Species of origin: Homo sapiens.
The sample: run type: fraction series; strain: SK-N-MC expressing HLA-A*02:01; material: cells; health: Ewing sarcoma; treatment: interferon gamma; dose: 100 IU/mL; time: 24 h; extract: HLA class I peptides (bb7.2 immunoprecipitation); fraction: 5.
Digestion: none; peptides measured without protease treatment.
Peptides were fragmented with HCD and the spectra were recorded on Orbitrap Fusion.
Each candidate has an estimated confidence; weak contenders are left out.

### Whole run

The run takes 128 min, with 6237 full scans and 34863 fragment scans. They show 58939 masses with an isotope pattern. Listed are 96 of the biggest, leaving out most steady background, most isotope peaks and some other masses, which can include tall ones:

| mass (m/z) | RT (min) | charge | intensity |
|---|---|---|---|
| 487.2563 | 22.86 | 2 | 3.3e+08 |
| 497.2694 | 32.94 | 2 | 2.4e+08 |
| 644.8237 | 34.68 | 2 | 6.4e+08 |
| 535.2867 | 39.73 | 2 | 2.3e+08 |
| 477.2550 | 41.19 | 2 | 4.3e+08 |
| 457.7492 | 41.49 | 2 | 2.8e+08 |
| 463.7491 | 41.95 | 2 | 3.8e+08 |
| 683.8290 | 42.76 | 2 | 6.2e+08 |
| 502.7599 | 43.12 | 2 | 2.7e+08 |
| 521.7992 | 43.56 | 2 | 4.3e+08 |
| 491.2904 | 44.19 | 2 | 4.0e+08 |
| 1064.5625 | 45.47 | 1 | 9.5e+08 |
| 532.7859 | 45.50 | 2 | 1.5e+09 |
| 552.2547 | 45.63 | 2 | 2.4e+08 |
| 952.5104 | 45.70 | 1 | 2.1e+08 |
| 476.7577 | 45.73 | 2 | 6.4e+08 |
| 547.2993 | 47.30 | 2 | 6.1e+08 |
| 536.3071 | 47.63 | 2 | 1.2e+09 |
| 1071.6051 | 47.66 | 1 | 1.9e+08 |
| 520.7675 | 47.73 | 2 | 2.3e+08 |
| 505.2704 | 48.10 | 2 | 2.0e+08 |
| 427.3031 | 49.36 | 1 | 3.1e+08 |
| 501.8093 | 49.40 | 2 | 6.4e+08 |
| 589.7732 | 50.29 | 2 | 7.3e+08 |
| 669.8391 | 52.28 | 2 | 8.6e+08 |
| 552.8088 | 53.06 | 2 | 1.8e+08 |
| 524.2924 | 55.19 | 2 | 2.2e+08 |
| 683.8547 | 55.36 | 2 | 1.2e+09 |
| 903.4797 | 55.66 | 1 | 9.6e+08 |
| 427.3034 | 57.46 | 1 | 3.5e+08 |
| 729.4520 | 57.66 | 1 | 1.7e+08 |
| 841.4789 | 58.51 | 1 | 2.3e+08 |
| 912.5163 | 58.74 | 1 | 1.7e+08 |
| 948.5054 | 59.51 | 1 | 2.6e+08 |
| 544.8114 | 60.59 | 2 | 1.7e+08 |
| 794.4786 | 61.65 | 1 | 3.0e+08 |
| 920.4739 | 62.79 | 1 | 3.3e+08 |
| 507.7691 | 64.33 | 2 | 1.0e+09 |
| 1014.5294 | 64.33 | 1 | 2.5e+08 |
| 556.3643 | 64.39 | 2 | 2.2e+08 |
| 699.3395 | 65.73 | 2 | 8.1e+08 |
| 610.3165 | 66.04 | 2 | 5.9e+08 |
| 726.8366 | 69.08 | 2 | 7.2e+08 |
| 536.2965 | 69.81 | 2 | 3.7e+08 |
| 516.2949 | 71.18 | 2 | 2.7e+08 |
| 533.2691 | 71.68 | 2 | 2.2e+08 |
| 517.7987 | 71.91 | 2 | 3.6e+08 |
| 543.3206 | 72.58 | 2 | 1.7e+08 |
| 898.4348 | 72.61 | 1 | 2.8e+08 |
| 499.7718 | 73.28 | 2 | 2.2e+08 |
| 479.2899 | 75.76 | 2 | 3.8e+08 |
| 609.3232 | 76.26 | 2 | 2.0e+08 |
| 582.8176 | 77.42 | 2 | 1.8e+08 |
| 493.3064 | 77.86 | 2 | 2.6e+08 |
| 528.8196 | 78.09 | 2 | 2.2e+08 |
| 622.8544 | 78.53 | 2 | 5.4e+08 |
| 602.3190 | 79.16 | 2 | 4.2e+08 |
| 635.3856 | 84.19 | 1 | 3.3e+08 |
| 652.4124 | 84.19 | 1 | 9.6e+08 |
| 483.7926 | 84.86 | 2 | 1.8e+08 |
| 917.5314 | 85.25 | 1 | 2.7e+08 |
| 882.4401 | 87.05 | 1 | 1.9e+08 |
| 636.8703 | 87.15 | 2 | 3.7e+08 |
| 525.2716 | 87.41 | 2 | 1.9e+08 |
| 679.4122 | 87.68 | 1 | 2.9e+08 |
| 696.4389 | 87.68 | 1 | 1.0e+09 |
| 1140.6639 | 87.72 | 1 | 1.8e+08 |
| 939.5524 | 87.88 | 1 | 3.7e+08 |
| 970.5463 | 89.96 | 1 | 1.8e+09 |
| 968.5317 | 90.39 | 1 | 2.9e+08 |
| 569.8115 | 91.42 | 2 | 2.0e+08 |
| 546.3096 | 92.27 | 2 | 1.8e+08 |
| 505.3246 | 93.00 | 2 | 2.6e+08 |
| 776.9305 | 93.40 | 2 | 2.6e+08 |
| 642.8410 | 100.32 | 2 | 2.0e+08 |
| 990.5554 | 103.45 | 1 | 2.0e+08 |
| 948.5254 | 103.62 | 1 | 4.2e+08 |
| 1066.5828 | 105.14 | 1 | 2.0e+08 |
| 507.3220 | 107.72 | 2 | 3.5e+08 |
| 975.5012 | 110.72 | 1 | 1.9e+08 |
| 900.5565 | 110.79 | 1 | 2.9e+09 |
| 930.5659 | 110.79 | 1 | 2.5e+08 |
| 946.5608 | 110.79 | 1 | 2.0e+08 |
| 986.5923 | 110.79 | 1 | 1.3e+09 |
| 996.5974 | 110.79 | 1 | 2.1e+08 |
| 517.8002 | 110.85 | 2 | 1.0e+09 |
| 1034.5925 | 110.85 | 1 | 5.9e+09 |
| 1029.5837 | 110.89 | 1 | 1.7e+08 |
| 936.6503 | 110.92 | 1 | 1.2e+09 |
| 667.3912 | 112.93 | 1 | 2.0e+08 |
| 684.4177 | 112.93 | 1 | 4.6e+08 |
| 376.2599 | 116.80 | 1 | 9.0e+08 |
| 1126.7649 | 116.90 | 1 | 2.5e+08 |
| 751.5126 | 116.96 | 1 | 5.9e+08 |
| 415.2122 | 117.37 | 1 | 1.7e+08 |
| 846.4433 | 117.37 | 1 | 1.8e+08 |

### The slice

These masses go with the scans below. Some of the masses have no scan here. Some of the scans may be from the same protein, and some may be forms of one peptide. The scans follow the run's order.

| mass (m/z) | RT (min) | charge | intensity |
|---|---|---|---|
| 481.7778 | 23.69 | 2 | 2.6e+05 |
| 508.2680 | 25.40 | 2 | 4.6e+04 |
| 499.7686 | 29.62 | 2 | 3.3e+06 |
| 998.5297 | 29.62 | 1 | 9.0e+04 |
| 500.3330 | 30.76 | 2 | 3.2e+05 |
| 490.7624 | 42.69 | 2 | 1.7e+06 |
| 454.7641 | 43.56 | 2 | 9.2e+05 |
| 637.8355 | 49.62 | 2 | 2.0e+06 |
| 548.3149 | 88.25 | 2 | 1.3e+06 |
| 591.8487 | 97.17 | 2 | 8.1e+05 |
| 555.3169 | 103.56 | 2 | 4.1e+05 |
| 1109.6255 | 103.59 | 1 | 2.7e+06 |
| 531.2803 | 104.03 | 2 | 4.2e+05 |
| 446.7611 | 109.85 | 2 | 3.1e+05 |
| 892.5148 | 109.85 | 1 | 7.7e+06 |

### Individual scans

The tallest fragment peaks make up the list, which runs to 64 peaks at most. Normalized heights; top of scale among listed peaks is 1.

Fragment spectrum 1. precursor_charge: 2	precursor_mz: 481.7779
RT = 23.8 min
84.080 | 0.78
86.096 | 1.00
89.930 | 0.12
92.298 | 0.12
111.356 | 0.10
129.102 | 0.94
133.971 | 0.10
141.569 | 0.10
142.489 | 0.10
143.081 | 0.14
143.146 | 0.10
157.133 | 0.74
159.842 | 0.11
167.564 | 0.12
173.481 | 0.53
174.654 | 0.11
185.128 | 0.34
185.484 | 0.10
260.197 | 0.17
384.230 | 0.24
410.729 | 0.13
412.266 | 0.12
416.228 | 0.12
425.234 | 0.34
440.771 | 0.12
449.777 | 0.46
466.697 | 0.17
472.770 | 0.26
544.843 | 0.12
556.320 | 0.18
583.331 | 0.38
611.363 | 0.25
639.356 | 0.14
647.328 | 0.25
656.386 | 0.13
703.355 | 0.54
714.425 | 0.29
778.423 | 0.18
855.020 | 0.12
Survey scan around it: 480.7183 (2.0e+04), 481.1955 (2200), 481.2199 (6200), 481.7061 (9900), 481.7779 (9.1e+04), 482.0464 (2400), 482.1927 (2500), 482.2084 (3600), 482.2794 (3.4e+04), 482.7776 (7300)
Interpreted peaks: 84.08: imm K-NH3; 86.10: imm L/I; 157.13: a2; 185.13: b2; 260.20: y2; 412.27: b4; 416.23: b8++; 449.78: parent-CH4SO++; 472.77: parent-H2O++; 556.32: b6; 639.36: b7-CH4SO; 703.36: b7; 714.43: y7-CH4SO; 778.42: y7
Candidates:
1. ALARSGM(+15.99)KI 0.99

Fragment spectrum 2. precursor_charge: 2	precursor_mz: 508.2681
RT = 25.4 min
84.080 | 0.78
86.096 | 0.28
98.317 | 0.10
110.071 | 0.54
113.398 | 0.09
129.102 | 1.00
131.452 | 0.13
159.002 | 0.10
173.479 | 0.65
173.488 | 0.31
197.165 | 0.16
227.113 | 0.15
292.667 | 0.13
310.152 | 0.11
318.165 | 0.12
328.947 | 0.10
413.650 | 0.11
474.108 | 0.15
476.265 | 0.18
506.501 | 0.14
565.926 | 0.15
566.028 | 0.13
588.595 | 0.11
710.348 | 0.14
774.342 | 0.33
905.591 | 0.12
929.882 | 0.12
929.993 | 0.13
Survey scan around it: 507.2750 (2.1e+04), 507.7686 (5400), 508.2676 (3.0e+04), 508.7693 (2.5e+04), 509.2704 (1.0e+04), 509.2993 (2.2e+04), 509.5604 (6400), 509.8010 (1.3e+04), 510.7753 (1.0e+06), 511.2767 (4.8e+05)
Interpreted peaks: -
Candidates: no confident match

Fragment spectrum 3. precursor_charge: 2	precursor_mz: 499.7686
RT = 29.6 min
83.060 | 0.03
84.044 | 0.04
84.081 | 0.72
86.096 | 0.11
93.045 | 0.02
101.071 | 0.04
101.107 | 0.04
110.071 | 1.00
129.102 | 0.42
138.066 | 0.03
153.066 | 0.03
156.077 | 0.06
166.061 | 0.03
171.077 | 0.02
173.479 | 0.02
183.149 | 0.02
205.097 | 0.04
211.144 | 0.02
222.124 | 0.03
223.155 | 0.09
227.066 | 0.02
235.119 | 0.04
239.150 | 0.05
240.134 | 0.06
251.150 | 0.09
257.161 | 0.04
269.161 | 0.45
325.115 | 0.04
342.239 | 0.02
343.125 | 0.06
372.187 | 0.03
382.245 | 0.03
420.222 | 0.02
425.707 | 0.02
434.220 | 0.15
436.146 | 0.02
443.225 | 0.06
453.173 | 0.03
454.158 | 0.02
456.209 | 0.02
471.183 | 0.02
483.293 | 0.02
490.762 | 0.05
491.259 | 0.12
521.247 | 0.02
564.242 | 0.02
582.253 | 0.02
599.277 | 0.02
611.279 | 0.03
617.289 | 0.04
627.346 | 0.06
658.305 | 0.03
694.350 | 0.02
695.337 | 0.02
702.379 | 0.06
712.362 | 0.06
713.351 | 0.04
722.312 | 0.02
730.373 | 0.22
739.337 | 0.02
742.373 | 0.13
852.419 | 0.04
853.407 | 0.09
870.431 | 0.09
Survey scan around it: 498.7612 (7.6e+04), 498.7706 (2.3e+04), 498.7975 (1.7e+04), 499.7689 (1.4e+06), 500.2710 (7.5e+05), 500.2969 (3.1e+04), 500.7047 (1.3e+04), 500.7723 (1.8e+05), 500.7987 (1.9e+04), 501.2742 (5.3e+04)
Interpreted peaks: 84.04: imm Q-NH3; 84.08: imm K-NH3; 86.10: imm L/I; 101.07: imm Q; 101.11: a1; 110.07: imm H; 239.15: b2-H2O; 240.13: b2-NH3; 251.15: y2-H2O; 257.16: b2; 269.16: y2; 372.19: b3; 382.25: y3; 425.71: b8-NH3++; 434.22: b8++; 483.29: y4; 490.76: parent-H2O++; 491.26: parent-NH3++; 599.28: b6-H2O; 617.29: b6; 627.35: y6; 702.38: a7; 712.36: b7-H2O; 713.35: b7-NH3; 730.37: b7; 742.37: y7; 852.42: y8-H2O; 853.41: y8-NH3; 870.43: y8
Candidates:
1. KQDGSTIHI 0.99

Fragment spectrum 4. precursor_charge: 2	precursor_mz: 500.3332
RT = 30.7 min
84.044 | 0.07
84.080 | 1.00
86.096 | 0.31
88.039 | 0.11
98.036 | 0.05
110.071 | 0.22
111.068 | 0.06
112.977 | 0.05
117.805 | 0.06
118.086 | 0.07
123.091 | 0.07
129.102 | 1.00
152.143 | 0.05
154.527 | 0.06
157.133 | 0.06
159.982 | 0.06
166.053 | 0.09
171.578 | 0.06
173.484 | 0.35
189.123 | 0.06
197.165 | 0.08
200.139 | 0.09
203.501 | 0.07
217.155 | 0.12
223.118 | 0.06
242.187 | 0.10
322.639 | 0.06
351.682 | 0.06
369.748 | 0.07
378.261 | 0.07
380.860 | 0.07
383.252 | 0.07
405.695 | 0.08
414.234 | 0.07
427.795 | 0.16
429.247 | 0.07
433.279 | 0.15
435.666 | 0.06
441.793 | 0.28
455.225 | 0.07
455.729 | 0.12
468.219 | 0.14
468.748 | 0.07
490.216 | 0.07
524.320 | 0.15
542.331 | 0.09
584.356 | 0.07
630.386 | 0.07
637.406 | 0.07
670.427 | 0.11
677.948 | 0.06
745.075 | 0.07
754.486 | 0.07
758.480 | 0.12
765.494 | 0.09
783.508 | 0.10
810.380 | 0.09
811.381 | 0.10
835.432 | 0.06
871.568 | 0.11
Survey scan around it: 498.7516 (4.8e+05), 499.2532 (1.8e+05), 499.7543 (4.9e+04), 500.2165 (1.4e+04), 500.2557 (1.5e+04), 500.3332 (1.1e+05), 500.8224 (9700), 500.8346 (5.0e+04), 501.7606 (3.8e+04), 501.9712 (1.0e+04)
Interpreted peaks: 84.08: imm K-NH3; 86.10: imm L/I; 88.04: imm D; 118.09: y1; 217.16: y2; 242.19: b2; 383.25: b7-H2O++; 414.23: LKDG internal; 429.25: KDGK internal; 433.28: b8-NH3++; 441.79: b8++; 524.32: b5-H2O; 542.33: b5; 630.39: y6; 670.43: b6; 758.48: y7; 765.49: b7-H2O; 783.51: b7; 871.57: y8
Candidates:
1. KLKDGKLVV 0.99

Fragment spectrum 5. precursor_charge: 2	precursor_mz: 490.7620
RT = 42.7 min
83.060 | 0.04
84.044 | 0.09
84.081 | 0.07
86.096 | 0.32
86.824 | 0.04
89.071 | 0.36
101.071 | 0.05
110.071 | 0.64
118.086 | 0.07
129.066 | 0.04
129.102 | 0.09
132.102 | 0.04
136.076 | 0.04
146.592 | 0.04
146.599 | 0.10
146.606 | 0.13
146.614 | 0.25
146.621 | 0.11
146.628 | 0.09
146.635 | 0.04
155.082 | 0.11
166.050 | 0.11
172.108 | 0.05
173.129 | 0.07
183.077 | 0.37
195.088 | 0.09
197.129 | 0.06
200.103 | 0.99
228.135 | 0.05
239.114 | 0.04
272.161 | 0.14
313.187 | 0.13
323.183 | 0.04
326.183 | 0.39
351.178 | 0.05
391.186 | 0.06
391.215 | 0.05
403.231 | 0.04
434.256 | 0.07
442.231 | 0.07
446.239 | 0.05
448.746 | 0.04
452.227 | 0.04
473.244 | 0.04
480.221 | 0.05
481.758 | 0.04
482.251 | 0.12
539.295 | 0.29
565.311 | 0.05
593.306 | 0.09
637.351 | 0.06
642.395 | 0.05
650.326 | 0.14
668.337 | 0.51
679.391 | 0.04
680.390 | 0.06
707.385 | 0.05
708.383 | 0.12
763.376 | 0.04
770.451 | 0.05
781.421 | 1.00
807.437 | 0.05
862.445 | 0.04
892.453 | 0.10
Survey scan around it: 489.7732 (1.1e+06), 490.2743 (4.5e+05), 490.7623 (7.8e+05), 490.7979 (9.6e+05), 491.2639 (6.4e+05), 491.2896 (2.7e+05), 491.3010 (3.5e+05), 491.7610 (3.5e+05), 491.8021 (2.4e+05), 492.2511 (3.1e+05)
Interpreted peaks: 84.04: imm E-H2O; 86.10: imm L/I; 101.07: imm Q; 110.07: imm H; 132.10: y1; 172.11: a2; 183.08: b2-NH3; 195.09: HG internal; 200.10: b2; 313.19: b3; 326.18: y3; 351.18: GGVH internal; 391.22: y8++; 442.23: b4; 446.24: y9-H2O++; 481.76: parent-H2O++; 482.25: parent-NH3++; 539.30: y6; 650.33: y7-H2O; 668.34: y7; 781.42: y8; 892.45: y9-NH3
Candidates:
1. AQIEGGVHGL 0.99

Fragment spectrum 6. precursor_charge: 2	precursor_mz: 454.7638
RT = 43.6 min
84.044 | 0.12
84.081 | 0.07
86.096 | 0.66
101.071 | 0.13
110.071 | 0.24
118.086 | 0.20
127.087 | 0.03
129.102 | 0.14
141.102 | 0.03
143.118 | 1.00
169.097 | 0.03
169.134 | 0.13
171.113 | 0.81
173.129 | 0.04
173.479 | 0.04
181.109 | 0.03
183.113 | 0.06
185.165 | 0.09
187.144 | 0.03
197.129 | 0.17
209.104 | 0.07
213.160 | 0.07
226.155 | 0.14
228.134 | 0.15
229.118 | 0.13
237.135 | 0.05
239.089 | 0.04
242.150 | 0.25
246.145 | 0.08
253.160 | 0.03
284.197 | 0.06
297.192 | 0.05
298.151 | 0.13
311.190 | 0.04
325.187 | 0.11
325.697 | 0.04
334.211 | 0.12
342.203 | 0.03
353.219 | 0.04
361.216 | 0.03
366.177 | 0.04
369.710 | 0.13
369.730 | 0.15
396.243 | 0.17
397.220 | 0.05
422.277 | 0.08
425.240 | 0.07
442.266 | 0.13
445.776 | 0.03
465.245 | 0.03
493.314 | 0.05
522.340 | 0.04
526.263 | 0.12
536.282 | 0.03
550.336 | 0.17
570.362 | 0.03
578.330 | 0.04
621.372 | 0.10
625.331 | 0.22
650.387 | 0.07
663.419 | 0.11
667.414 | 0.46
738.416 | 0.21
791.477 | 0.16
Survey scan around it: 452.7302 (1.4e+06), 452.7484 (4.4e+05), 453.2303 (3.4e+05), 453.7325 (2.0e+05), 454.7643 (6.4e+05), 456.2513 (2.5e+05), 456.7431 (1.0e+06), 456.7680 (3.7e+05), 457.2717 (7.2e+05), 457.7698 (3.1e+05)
Interpreted peaks: 84.04: imm E-H2O; 86.10: imm L/I; 110.07: imm H; 143.12: a2; 171.11: b2; 181.11: HA-CO internal; 185.17: VI-CO internal; 209.10: HA internal; 213.16: VI internal; 229.12: VE internal; 237.14: VH internal; 284.20: b3; 298.15: y3; 342.20: IVE internal; 366.18: EVH internal; 369.71: y7++; 397.22: y4; 465.25: VEVH internal; 526.26: y5; 625.33: y6; 738.42: y7
Candidates:
1. AVIVEVHAA 0.90

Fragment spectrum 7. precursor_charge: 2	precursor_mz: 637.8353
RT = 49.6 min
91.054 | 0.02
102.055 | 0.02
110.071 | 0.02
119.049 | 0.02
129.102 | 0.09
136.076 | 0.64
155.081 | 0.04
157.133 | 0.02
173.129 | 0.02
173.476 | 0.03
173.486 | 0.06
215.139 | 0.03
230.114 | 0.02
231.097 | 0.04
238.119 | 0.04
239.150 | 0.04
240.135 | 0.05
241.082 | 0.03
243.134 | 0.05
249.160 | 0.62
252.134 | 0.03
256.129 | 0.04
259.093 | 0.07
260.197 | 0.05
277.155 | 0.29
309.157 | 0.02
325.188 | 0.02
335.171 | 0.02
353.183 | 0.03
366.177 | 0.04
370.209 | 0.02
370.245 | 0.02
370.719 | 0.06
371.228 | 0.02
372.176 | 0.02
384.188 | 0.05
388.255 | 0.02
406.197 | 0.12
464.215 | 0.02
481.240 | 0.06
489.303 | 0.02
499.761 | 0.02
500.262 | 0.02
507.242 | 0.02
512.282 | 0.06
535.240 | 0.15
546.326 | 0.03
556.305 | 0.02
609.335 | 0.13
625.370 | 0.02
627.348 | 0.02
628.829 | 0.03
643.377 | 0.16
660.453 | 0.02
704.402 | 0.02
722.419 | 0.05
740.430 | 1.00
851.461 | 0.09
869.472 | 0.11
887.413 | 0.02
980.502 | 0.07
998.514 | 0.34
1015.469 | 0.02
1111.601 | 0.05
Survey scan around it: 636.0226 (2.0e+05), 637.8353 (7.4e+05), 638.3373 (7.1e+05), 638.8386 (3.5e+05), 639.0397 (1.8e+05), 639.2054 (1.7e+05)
Interpreted peaks: 102.06: imm E; 136.08: imm Y; 155.08: PG internal; 215.14: LE-CO internal; 230.11: TQ internal; 231.10: EE-CO internal; 238.12: PGT-H2O internal; 241.08: EE-H2O internal; 243.13: LE internal; 249.16: a2; 252.13: PPG internal; 256.13: PGT internal; 259.09: EE internal; 260.20: y2; 277.16: b2; 353.18: PPGT internal; 370.25: y3-H2O; 370.72: y7++; 371.23: y3-NH3; 372.18: LEE internal; 384.19: PGTQ internal; 388.26: y3; 406.20: b3; 481.24: PPGTQ internal; 489.30: y4; 499.76: y9++; 507.24: a4; 512.28: PGTQK internal; 535.24: b4; 546.33: y5; 556.31: y10++; 609.34: PPGTQK internal; 625.37: y6-H2O; 628.83: parent-H2O++; 643.38: y6; 722.42: y7-H2O; 740.43: y7; 851.46: y8-H2O; 869.47: y8; 887.41: b8; 980.50: y9-H2O; 998.51: y9; 1015.47: b9; 1111.60: y10
Candidates:
1. YLEEPPGTQKL 0.99

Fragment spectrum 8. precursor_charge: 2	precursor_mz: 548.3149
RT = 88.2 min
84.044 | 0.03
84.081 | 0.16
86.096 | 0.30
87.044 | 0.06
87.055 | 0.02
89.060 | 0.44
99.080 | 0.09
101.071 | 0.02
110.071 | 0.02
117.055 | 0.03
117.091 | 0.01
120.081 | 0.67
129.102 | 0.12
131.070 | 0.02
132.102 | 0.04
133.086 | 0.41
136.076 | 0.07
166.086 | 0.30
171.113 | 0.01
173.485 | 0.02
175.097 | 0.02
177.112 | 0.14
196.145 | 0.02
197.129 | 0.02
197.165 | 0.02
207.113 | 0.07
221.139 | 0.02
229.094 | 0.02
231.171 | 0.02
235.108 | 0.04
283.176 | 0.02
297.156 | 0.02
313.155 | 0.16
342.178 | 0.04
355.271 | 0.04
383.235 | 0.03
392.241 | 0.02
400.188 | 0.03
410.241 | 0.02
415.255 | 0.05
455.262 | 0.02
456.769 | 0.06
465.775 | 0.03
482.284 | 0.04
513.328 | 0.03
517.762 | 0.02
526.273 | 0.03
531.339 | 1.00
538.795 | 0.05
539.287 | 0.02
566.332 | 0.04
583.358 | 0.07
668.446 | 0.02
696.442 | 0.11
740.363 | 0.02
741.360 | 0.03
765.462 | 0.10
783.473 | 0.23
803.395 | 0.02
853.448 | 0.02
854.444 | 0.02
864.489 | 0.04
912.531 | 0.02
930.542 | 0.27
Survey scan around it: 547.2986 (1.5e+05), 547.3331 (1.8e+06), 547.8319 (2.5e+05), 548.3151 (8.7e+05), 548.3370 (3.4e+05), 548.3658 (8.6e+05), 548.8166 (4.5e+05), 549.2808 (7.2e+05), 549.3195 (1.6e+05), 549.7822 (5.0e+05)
Interpreted peaks: 84.08: imm K-NH3; 86.10: imm L/I; 87.06: imm N; 120.08: imm F; 166.09: y1; 171.11: LG internal; 207.11: SF-CO internal; 229.09: GGN internal; 235.11: SF internal; 283.18: b6-H2O++; 313.16: y2; 342.18: LGGN internal; 355.27: b3; 383.24: b8-H2O++; 392.24: b8++; 400.19: y3; 456.77: b9-H2O++; 465.78: b9++; 566.33: b6-NH3; 583.36: b6; 668.45: a7; 696.44: b7; 741.36: y7; 765.46: b8-H2O; 783.47: b8; 854.44: y8; 912.53: b9-H2O; 930.54: b9
Candidates:
1. KLLGGNISFF 0.99

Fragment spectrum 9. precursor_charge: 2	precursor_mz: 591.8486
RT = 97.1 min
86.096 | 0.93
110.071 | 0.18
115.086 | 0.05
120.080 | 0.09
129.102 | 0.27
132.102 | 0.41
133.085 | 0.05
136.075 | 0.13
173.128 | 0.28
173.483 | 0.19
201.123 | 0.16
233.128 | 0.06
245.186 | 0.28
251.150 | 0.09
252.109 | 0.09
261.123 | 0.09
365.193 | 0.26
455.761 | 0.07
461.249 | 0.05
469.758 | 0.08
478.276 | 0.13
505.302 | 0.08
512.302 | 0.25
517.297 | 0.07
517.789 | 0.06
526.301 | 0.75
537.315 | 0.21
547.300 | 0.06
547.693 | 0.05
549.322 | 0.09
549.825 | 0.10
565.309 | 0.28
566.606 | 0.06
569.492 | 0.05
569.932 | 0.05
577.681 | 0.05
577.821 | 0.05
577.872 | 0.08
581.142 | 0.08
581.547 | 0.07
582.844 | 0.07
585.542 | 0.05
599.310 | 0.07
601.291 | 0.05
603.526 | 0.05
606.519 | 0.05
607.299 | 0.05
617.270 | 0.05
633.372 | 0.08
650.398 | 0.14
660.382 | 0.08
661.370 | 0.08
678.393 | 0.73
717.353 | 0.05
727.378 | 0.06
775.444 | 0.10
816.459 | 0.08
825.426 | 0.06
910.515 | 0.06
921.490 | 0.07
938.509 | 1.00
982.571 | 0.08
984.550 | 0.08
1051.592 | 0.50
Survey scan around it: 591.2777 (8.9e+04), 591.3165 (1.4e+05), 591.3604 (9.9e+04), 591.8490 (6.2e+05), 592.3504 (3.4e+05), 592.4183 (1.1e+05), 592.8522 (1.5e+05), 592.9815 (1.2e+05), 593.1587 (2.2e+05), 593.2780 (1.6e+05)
Interpreted peaks: 86.10: imm L/I; 110.07: imm H; 132.10: y1; 136.08: imm Y; 173.13: a2; 201.12: b2; 233.13: PY-CO internal; 245.19: y2; 251.15: HL internal; 252.11: NH internal; 261.12: PY internal; 365.19: LNH internal; 461.25: b8-NH3++; 469.76: b8++; 478.28: LLNH internal; 505.30: y4; 517.30: b9-H2O++; 517.79: b9-NH3++; 526.30: b9++; 537.32: a5; 547.30: b5-H2O; 565.31: b5; 582.84: parent-H2O++; 650.40: a6; 660.38: b6-H2O; 661.37: b6-NH3; 678.39: b6; 775.44: b7; 910.52: a8; 921.49: b8-NH3; 938.51: b8; 982.57: y8; 1051.59: b9
Candidates:
1. SLLNHLPYLI 0.95
2. SNIHLIPYII 0.05

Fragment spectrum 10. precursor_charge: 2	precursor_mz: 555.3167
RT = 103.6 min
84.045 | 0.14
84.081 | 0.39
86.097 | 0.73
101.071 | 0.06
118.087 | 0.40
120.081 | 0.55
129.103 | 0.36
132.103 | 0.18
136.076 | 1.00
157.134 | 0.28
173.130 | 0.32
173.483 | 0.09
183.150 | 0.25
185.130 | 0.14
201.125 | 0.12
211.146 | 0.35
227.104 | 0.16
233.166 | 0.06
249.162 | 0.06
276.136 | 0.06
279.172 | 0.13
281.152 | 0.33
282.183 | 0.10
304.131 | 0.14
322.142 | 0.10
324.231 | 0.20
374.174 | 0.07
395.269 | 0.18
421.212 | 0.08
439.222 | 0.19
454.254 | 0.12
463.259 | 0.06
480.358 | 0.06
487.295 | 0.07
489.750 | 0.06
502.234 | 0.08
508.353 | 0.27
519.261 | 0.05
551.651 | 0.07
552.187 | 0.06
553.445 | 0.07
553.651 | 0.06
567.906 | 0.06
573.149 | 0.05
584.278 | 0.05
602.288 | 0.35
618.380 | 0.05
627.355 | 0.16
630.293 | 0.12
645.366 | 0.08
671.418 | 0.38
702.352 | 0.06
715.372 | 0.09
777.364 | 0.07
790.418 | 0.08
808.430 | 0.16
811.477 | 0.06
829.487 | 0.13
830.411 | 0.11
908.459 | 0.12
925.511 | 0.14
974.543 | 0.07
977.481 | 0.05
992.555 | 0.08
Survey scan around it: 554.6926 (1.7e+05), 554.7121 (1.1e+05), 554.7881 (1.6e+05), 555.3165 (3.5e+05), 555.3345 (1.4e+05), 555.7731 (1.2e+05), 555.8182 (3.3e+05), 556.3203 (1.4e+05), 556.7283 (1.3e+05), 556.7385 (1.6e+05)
Interpreted peaks: 86.10: imm L/I; 118.09: y1; 136.08: imm Y; 157.13: a2; 183.15: LP-CO internal; 185.13: b2; 211.15: LP internal; 281.15: y2; 282.18: b3; 304.13: YGT-H2O internal; 322.14: YGT internal; 324.23: LPL internal; 395.27: b4; 421.21: y4-H2O; 439.22: y4; 480.36: a5; 487.30: PLLY internal; 508.35: b5; 584.28: y5-H2O; 602.29: y5; 645.37: PLLYGT internal; 671.42: b6; 715.37: y6; 811.48: b8-H2O; 829.49: b8; 925.51: y8; 974.54: b9-H2O; 992.56: b9
Candidates:
1. ALPLLYGTYV 0.99
Apparently also in the isolation window: SLPEFQQFL, 2+, precursor 554.79. Ions: 132.10: y1; 201.13: b2; 279.17: y2; 702.35: b6; 830.41: b7; 908.46: y7; 977.48: b8

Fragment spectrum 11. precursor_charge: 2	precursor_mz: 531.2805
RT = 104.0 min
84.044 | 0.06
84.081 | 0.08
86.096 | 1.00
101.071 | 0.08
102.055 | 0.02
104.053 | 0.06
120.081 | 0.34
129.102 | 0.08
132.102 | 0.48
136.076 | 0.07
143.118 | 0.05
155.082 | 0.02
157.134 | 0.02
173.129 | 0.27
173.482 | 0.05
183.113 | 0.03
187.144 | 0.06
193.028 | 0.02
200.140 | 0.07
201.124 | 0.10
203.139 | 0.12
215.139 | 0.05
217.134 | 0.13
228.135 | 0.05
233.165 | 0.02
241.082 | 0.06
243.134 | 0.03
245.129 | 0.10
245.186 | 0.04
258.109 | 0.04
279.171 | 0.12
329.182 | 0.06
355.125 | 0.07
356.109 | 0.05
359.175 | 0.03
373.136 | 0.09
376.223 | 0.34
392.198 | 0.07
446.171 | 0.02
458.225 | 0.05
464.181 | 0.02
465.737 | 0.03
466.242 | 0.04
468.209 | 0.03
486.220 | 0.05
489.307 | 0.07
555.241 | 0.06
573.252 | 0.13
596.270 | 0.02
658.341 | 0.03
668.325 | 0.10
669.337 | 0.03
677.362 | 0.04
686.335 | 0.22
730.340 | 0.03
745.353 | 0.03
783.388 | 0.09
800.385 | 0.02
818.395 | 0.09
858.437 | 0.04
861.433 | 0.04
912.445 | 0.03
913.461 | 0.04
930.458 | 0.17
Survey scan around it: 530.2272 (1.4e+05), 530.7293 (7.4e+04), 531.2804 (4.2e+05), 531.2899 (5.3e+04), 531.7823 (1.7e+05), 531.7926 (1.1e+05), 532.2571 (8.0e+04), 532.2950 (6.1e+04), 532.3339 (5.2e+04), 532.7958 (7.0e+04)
Interpreted peaks: 84.04: imm E-H2O; 86.10: imm L/I; 101.07: imm Q; 102.06: imm E; 120.08: imm F; 132.10: y1; 173.13: a2; 183.11: b2-H2O; 201.12: b2; 217.13: PF-CO internal; 245.13: PF internal; 258.11: QE internal; 279.17: y2; 329.18: b3; 355.13: QED-H2O internal; 373.14: QED internal; 376.22: y3; 458.23: b4; 486.22: IQED internal; 489.31: y4; 555.24: b5-H2O; 573.25: b5; 658.34: a6; 668.33: b6-H2O; 686.34: b6; 783.39: b7; 861.43: y7; 912.45: b8-H2O; 930.46: b8
Candidates:
1. SIQEDLPFL 0.99

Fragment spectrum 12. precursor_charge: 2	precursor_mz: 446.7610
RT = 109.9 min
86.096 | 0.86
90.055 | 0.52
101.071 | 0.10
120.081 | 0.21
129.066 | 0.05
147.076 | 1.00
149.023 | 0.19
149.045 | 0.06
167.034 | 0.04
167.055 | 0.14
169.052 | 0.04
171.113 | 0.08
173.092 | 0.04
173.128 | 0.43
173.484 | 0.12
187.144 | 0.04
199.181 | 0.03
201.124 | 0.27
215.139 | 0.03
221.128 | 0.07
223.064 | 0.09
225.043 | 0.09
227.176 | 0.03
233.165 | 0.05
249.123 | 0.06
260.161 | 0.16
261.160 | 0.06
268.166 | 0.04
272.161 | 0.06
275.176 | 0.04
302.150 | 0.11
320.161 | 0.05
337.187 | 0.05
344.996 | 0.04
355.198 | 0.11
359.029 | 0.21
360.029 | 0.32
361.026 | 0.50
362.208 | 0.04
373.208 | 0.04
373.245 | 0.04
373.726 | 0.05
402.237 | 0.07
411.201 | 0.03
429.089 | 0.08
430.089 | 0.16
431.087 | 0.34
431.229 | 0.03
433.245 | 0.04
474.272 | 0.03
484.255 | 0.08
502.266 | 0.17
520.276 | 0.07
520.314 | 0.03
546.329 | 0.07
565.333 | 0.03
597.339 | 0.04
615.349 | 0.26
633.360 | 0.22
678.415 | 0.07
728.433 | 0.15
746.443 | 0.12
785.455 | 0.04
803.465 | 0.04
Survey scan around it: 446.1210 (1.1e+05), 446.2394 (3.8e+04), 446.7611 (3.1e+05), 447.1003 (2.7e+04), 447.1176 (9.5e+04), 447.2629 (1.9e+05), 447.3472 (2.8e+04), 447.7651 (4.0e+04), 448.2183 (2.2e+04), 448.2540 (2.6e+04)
Interpreted peaks: 86.10: imm L/I; 90.06: y1; 120.08: imm F; 129.07: y2-H2O; 147.08: y2; 171.11: LG internal; 173.09: AT internal; 173.13: a2; 199.18: LL-CO internal; 201.12: b2; 221.13: TF-CO internal; 227.18: LL internal; 233.17: FL-CO internal; 249.12: TF internal; 260.16: y3; 261.16: FL internal; 272.16: b3; 302.15: ATF-H2O internal; 320.16: ATF internal; 355.20: b4-H2O; 362.21: TFL internal; 373.21: b4; 373.25: y4; 433.25: LATF internal; 502.27: b5-H2O; 520.28: b5; 520.31: y5; 615.35: b6-H2O; 633.36: b6; 728.43: b7-H2O; 746.44: b7; 785.46: b8-H2O; 803.47: b8
Candidates:
1. SLATFLLGA 0.98

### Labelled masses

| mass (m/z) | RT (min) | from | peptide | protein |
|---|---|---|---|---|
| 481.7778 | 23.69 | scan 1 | ALARSGM(+15.99)KI | RPS14 |
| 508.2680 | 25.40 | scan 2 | no label | - |
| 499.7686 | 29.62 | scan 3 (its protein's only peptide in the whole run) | KQDGSTIHI | MRPL55 (rests on one peptide) |
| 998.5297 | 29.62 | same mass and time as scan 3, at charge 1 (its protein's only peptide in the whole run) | KQDGSTIHI | MRPL55 (rests on one peptide) |
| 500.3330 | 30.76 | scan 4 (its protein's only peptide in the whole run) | KLKDGKLVV | FABP5 (or a close relative) (rests on one peptide) |
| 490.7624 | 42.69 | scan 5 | AQIEGGVHGL | IMPDH1 |
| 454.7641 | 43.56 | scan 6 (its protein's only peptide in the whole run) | AVIVEVHAA | FLCN (rests on one peptide) |
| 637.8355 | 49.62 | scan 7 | YLEEPPGTQKL | XRN1 |
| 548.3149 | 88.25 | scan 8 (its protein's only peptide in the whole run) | KLLGGNISFF | YIPF6 (rests on one peptide) |
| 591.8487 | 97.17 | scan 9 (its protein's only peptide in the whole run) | SLLNHLPYLI | HACD2 (rests on one peptide) |
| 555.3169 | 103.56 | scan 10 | ALPLLYGTYV | XRN1 |
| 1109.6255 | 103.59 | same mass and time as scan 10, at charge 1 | ALPLLYGTYV | XRN1 |
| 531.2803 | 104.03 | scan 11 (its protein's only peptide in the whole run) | SIQEDLPFL | PCDHB16 (or a close relative) (rests on one peptide) |
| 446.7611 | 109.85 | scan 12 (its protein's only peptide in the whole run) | SLATFLLGA | ICMT (rests on one peptide) |
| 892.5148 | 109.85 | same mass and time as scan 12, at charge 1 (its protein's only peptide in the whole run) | SLATFLLGA | ICMT (rests on one peptide) |

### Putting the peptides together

- Scans 7 and 10: 2 peptides of 5'-3' exoribonuclease 1 (XRN1, Q8IZH2). These scans cover residues 306-315 and 738-748 of its 1706 residues.